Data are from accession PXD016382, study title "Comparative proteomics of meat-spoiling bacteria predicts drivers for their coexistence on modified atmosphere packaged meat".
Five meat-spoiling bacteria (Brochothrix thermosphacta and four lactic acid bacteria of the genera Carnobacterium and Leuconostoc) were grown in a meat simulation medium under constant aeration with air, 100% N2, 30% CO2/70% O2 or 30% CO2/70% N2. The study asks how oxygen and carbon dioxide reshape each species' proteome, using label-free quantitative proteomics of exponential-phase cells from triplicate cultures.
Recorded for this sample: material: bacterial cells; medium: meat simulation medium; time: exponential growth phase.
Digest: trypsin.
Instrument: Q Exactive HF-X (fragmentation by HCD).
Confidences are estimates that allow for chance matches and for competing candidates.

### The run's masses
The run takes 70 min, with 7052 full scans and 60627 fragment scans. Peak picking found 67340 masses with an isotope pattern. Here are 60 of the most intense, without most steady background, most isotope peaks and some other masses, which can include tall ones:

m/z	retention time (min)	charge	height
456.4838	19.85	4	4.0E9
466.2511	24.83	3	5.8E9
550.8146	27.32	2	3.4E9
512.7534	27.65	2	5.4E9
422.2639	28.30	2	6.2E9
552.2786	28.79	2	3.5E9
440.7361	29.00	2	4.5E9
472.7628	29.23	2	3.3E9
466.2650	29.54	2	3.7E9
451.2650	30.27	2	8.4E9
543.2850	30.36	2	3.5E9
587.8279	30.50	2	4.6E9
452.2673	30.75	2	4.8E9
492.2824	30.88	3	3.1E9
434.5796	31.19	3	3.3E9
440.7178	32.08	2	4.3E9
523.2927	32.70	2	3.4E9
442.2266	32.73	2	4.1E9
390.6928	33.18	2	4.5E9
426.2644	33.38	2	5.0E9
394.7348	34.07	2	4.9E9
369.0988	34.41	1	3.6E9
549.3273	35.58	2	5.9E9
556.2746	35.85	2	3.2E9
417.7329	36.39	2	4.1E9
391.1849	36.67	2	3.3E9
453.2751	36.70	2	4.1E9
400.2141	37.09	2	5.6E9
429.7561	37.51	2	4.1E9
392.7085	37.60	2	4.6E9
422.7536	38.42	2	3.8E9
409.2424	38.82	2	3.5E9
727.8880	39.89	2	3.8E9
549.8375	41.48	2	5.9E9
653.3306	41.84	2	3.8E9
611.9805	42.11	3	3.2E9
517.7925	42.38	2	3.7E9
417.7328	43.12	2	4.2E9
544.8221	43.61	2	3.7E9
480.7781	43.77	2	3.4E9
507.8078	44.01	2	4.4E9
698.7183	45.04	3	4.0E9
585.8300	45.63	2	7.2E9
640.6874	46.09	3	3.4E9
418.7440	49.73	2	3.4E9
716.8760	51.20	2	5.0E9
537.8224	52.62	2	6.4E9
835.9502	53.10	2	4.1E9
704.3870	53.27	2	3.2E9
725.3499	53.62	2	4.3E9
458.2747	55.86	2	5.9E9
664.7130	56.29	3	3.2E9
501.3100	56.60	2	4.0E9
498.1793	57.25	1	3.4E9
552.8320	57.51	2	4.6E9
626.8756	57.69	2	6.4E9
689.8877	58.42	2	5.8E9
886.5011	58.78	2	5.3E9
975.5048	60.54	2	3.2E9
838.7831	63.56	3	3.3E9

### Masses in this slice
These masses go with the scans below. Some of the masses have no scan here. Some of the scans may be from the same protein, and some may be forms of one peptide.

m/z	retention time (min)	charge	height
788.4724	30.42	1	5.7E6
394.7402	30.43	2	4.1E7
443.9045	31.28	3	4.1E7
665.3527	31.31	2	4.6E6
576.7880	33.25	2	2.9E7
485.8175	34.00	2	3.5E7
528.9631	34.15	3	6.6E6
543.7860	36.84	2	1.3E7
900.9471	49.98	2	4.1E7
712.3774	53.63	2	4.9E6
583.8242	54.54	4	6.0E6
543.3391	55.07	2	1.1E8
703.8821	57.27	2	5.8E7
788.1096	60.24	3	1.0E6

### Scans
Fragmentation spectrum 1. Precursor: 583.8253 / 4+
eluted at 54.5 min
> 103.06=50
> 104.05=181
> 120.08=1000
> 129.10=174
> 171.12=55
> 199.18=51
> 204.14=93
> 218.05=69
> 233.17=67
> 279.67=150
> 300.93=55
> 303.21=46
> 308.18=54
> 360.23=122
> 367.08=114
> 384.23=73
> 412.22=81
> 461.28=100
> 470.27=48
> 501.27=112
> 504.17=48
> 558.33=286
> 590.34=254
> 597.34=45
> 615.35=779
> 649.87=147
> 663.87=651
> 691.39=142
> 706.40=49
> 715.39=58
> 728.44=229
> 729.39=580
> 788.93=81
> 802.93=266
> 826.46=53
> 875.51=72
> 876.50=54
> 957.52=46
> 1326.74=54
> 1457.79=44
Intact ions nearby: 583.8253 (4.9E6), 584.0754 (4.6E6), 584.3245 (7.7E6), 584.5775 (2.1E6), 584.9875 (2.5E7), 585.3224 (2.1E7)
Fragment matches:
mz,ion
204.14,y2 +GK
303.21,y3 +V
360.23,y4 +G
461.28,y5 +T
558.33,y6 +P
279.67,y6^2+
615.35,y7 +G
308.18,y7^2+
728.44,y8 +L
875.51,y9 +F
501.27,b5
590.34,b12^2+
1326.74,b13 +F
663.87,b13^2+
729.39,b14^2+ +M
802.93,b15^2+ +F
129.10,y1-H2O
597.34,y7-H2O
171.12,internal-GL
412.22,internal-PTGVG
104.05,M immonium
120.08,F immonium
Potential peptides:
1) SGLKDPSRPIGAFMFLGPTGVGK: 99%
Source protein: ATP-dependent Clp protease ATP-binding subunit (KII88_06655, A0AB35FZZ1)

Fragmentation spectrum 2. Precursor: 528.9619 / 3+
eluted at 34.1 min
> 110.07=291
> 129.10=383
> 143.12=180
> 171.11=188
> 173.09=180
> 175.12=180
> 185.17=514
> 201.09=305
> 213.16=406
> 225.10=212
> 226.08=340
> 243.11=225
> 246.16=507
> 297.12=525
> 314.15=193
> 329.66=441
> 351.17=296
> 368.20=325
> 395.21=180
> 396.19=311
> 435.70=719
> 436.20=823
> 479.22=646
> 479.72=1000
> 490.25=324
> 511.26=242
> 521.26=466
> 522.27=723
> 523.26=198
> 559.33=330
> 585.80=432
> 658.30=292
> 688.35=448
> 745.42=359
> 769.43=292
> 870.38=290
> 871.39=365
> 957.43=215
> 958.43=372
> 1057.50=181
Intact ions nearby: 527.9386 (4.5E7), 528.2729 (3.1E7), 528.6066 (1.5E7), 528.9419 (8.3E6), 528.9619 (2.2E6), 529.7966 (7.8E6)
Fragment matches:
mz,ion
175.12,y1 +R
490.25,y4 +PMS
688.35,y6 +PT
769.43,b7
Potential peptides:
1) VRIDAVDKPTPMSR: 90%
Source protein: ATP-dependent Clp protease ATP-binding subunit (KII88_06655, A0AB35FZZ1)

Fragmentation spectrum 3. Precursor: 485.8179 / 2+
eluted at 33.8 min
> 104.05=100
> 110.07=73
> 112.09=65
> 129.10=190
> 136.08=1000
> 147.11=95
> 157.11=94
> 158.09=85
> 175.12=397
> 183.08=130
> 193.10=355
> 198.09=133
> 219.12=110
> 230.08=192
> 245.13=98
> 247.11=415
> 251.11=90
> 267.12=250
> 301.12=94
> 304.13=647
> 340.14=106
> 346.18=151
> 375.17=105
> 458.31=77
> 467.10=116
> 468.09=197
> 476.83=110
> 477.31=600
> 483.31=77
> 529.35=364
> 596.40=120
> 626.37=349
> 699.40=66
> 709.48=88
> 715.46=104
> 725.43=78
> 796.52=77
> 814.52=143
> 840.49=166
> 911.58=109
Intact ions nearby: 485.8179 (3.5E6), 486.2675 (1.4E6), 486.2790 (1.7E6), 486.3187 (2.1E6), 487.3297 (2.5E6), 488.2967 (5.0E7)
Fragment matches:
mz,ion
175.12,y1 +R
715.46,y6
814.52,y7 +V
483.31,b4
596.40,b5 +I
709.48,b6 +L
796.52,b7 +S
157.11,y1-H2O
158.09,y1-NH3
245.13,y2-NH3
477.31,precursor-NH3^2+
112.09,R-NH3 immonium
Potential peptides:
1) RVVQILSR: 99%
Source protein: ATP-dependent Clp protease ATP-binding subunit (KII88_06655, A0AB35FZZ1)

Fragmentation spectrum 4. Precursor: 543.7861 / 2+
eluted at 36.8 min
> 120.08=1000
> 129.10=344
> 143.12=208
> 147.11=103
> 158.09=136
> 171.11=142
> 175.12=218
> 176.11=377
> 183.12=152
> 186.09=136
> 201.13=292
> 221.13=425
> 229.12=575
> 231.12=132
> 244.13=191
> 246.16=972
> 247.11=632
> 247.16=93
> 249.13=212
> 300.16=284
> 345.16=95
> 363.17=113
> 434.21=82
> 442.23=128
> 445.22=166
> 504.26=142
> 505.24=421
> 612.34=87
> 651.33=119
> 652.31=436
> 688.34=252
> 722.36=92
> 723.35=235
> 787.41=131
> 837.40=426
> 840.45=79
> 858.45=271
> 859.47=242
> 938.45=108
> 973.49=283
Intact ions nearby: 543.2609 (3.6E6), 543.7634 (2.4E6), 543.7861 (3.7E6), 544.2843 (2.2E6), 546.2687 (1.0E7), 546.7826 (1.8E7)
Fragment matches:
mz,ion
247.11,y2 +PM
445.22,y4 +PT
688.34,y6 +DK
787.41,y7 +V
858.45,y8 +A
973.49,y9 +D
229.12,b2 +ID
300.16,b3 +A
840.45,b8
201.13,a2
442.23,internal-DKPT
Potential peptides:
1) IDAVDKPTPM: 99%
Source protein: ATP-dependent Clp protease ATP-binding subunit (KII88_06655, A0AB35FZZ1)

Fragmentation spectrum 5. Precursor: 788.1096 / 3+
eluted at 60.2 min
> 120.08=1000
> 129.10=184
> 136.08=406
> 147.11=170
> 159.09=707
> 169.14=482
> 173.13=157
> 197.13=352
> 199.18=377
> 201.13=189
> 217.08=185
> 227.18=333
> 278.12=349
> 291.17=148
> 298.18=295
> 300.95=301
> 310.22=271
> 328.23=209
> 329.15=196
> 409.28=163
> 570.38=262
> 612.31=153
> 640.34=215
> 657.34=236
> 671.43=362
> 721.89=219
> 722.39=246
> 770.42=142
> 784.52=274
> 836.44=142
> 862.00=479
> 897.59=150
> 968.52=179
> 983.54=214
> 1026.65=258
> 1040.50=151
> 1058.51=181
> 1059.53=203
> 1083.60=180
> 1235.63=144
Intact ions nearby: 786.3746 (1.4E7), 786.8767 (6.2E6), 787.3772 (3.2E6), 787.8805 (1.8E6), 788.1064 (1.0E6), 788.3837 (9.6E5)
Fragment matches:
mz,ion
147.11,y1 +K
570.38,y5
671.43,y6 +T
784.52,y7 +L
897.59,y8 +I
1026.65,y9 +E
862.00,y16^2+
983.54,y18^2+ +NE
1083.60,y20^2+ +TV
197.13,b2 +PV
298.18,b3 +T
640.34,b6 +VNE
129.10,y1-H2O
169.14,a2
310.22,internal-ILT-H2O
328.23,internal-ILT
Potential peptides:
1) PVTVNEPTQADAIEILTGIRPK: 90%
Source protein: ATP-dependent Clp protease ATP-binding subunit (KII88_06655, A0AB35FZZ1)

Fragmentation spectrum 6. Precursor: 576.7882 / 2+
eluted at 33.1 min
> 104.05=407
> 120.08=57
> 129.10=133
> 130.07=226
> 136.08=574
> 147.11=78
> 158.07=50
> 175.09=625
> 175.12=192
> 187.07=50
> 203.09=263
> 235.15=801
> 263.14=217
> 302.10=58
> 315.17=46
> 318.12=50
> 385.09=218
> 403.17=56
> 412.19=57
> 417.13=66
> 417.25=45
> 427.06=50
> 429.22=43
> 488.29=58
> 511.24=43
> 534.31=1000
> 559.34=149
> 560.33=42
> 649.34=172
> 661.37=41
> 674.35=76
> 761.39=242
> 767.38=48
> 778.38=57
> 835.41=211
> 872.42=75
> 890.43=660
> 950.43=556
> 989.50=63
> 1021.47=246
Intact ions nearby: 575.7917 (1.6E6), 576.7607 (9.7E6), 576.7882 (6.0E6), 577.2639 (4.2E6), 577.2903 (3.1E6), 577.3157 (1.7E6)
Fragment matches:
mz,ion
175.12,y1 +R
417.25,y3 +LE
488.29,y4 +A
674.35,y6 +DA
761.39,y7 +S
890.43,y8 +E
989.50,y9 +V
263.14,b2 +YV
872.42,y8-H2O
235.15,a2
136.08,Y immonium
Potential peptides:
1) YVESDAALER: 99%
Source protein: ATP-dependent Clp protease ATP-binding subunit (KII88_06655, A0AB35FZZ1)

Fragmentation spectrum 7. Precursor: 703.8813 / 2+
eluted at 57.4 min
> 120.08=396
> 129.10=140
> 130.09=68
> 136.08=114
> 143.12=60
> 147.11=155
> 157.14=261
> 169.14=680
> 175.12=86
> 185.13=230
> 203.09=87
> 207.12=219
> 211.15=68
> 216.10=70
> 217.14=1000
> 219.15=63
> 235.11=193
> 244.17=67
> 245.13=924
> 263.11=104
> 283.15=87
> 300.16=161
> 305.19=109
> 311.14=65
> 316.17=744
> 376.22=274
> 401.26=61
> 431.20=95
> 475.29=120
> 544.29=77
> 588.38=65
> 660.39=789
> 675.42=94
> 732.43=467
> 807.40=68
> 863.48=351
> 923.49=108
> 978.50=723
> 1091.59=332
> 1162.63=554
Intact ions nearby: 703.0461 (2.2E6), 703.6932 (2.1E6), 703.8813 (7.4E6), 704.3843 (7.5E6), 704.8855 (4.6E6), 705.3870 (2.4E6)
Fragment matches:
mz,ion
147.11,y1 +K
376.22,y4 +AGT
475.29,y5 +V
588.38,y6 +L
732.43,y8 +GS
863.48,y9 +M
978.50,y10 +D
1091.59,y11 +L
1162.63,y12 +A
245.13,b2 +LM
316.17,b3 +A
544.29,b5 +LD
129.10,y1-H2O
130.09,y1-NH3
217.14,a2
157.14,internal-AL-CO
185.13,internal-AL
203.09,internal-MA
300.16,internal-ALD
431.20,internal-MALD
Potential peptides:
1) LMALDMGSLVAGTK: 99%
Source protein: ATP-dependent Clp protease ATP-binding subunit (KII88_06655, A0AB35FZZ1)

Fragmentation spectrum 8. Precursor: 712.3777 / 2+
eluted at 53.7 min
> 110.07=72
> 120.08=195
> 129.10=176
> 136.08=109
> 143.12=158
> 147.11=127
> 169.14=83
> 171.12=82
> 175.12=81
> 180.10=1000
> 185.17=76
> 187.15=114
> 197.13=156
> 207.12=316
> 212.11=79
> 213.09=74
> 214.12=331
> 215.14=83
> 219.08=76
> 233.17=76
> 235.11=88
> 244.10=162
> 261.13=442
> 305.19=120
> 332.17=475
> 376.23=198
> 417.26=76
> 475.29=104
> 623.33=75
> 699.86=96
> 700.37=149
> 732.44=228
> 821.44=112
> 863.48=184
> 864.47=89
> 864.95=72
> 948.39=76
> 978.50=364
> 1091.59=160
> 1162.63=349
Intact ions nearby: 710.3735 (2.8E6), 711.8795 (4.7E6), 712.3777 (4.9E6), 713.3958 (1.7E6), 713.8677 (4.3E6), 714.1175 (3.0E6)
Fragment matches:
mz,ion
147.11,y1 +K
305.19,y3 +GT
376.23,y4 +A
475.29,y5 +V
732.44,y8 +GSL
863.48,y9 +M
978.50,y10 +D
1091.59,y11 +L
1162.63,y12 +A
261.13,b2 +LM[Oxidation]
332.17,b3 +A
129.10,y1-H2O
197.13,b2-CH4SO
Potential peptides:
1) LM[Oxidation]ALDMGSLVAGTK selected as M+1: 99%
Source protein: ATP-dependent Clp protease ATP-binding subunit (KII88_06655, A0AB35FZZ1)

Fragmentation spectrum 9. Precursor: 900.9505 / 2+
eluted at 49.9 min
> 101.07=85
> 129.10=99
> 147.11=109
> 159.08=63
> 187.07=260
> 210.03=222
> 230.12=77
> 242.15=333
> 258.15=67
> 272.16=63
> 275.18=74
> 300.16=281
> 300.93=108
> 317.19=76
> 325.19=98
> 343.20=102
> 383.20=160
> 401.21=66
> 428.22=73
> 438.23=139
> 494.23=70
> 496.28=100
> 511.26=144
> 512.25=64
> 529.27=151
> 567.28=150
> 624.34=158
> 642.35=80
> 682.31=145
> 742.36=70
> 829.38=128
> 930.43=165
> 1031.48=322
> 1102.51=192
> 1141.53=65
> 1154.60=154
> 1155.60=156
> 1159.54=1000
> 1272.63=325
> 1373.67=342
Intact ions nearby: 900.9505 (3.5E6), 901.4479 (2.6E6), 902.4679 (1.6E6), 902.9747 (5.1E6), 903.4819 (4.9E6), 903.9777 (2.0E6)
Fragment matches:
mz,ion
147.11,y1 +K
275.18,y2 +Q
567.28,y4 +EY
682.31,y5 +D
829.38,y6 +F
930.43,y7 +T
1031.48,y8 +T
1102.51,y9 +A
1159.54,y10 +G
1272.63,y11 +L
1373.67,y12 +T
187.07,b2 +GE
300.16,b3 +L
428.22,b4 +Q
529.27,b5 +T
642.35,b6 +L
129.10,y1-H2O
258.15,y2-NH3
1141.53,y10-H2O
742.36,y13-H2O^2+
511.26,b5-H2O
512.25,b5-NH3
624.34,b6-H2O
159.08,a2
272.16,a3
230.12,internal-QT
242.15,internal-LQ
325.19,internal-LQT-H2O
343.20,internal-LQT
101.07,Q immonium
Potential peptides:
1) GELQTLGATTFDEYQK: 99%
Source protein: ATP-dependent Clp protease ATP-binding subunit (KII88_06655, A0AB35FZZ1)

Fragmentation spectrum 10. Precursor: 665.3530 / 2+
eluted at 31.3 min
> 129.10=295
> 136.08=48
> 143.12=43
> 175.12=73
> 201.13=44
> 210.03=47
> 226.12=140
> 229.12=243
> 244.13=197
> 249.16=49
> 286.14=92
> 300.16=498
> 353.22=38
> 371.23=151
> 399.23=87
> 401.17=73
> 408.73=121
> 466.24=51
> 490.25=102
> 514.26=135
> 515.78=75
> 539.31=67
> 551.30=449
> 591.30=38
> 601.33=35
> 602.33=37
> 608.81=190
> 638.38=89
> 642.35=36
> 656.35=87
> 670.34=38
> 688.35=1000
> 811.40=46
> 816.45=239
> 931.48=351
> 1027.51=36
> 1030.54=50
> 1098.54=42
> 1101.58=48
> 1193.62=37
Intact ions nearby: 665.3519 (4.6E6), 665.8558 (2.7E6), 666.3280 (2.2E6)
Relative to scan 4, this peptide measures about 243.13 Da heavier. Recurring here: that scan's b2 and b3. Moved by the same mass: scan 4's y2 to 490.25 (y4 here), y4 to 688.35 (y6 here), y6 to 931.48 (y8 here), y7 to 1030.54 (y9 here), y8 to 1101.58 (y10 here).
Fragment matches:
mz,ion
175.12,y1 +R
490.25,y4 +PMS
591.30,y5 +T
688.35,y6 +P
816.45,y7 +K
408.73,y7^2+
931.48,y8 +D
466.24,y8^2+
1030.54,y9 +V
515.78,y9^2+
1101.58,y10 +A
551.30,y10^2+
608.81,y11^2+ +D
229.12,b2 +ID
300.16,b3 +A
399.23,b4 +V
514.26,b5 +D
642.35,b6 +K
670.34,y6-H2O
201.13,a2
371.23,a4
656.35,precursor-H2O^2+
244.13,internal-DK
286.14,internal-DAV
401.17,internal-DAVD
Potential peptides:
1) IDAVDKPTPMSR: 99%
Source protein: ATP-dependent Clp protease ATP-binding subunit (KII88_06655, A0AB35FZZ1)

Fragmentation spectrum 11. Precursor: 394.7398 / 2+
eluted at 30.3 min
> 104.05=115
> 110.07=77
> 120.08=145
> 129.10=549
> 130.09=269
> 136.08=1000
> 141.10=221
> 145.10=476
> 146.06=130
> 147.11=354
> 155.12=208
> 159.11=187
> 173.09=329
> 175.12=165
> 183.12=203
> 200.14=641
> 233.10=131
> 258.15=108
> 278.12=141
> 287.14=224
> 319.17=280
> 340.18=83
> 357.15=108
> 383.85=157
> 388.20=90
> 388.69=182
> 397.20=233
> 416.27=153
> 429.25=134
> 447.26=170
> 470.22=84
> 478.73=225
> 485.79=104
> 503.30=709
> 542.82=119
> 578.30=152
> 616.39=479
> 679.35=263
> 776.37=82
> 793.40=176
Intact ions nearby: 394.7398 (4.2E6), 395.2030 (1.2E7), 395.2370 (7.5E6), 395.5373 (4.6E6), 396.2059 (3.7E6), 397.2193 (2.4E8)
Fragment matches:
mz,ion
175.12,y1 +R
416.27,y4 +AVA
503.30,y5 +S
616.39,y6 +I
173.09,b2 +TA
145.10,a2
258.15,internal-SAV
Potential peptides:
1) TAISAVAR: 99%
Source protein: ATP-dependent Clp protease ATP-binding subunit (KII88_06655, A0AB35FZZ1)

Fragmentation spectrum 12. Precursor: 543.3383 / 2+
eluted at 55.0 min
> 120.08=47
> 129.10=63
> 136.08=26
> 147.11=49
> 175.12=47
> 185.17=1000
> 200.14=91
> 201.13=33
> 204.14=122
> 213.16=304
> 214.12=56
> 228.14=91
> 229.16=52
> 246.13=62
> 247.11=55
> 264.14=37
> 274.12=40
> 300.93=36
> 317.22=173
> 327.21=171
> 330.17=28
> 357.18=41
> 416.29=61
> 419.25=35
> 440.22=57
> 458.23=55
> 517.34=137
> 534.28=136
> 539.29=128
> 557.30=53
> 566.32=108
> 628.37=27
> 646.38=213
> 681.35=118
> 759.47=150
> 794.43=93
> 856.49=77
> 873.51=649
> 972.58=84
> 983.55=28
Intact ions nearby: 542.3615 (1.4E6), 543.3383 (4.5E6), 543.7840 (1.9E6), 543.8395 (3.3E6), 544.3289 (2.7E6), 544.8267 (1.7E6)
Fragment matches:
mz,ion
147.11,y1 +K
204.14,y2 +G
317.22,y3 +L
416.29,y4 +V
517.34,y5 +T
646.38,y6 +E
759.47,y7 +L
873.51,y8 +N
972.58,y9 +V
213.16,b2 +LV
327.21,b3 +N
129.10,y1-H2O
628.37,y6-H2O
856.49,y8-NH3
185.17,a2
200.14,internal-NL-CO
201.13,internal-TV
214.12,internal-VN
228.14,internal-NL
330.17,internal-ETV
357.18,internal-NLE
458.23,internal-NLET
Potential peptides:
1) LVNLETVLGK: 99%
Source protein: ATP-dependent Clp protease ATP-binding subunit (KII88_06655, A0AB35FZZ1)

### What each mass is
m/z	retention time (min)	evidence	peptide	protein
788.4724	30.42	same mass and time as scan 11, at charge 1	TAISAVAR	ATP-dependent Clp protease ATP-binding subunit (A0AB35FZZ1)
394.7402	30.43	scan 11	TAISAVAR	ATP-dependent Clp protease ATP-binding subunit (A0AB35FZZ1)
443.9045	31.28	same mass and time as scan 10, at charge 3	IDAVDKPTPMSR	ATP-dependent Clp protease ATP-binding subunit (A0AB35FZZ1)
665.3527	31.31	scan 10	IDAVDKPTPMSR	ATP-dependent Clp protease ATP-binding subunit (A0AB35FZZ1)
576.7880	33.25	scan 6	YVESDAALER	ATP-dependent Clp protease ATP-binding subunit (A0AB35FZZ1)
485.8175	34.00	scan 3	RVVQILSR	ATP-dependent Clp protease ATP-binding subunit (A0AB35FZZ1)
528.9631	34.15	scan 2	VRIDAVDKPTPMSR	ATP-dependent Clp protease ATP-binding subunit (A0AB35FZZ1)
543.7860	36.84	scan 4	IDAVDKPTPM	ATP-dependent Clp protease ATP-binding subunit (A0AB35FZZ1)
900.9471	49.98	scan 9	GELQTLGATTFDEYQK	ATP-dependent Clp protease ATP-binding subunit (A0AB35FZZ1)
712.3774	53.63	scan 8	LM[Oxidation]ALDMGSLVAGTK selected as M+1	ATP-dependent Clp protease ATP-binding subunit (A0AB35FZZ1)
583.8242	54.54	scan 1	SGLKDPSRPIGAFMFLGPTGVGK	ATP-dependent Clp protease ATP-binding subunit (A0AB35FZZ1)
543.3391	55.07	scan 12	LVNLETVLGK	ATP-dependent Clp protease ATP-binding subunit (A0AB35FZZ1)
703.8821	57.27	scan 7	LMALDMGSLVAGTK	ATP-dependent Clp protease ATP-binding subunit (A0AB35FZZ1)
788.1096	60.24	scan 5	PVTVNEPTQADAIEILTGIRPK	ATP-dependent Clp protease ATP-binding subunit (A0AB35FZZ1)

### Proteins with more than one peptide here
- Scans 1, 2, 3, 4, 5, 6, 7, 8, 9, 10, 11 and 12: 11 peptides of ATP-dependent Clp protease ATP-binding subunit (KII88_06655, A0AB35FZZ1). These scans cover residues 196-203, 244-257, 312-337, 341-362, 407-420, 508-517, 524-531 and 538-560 of its 824 residues.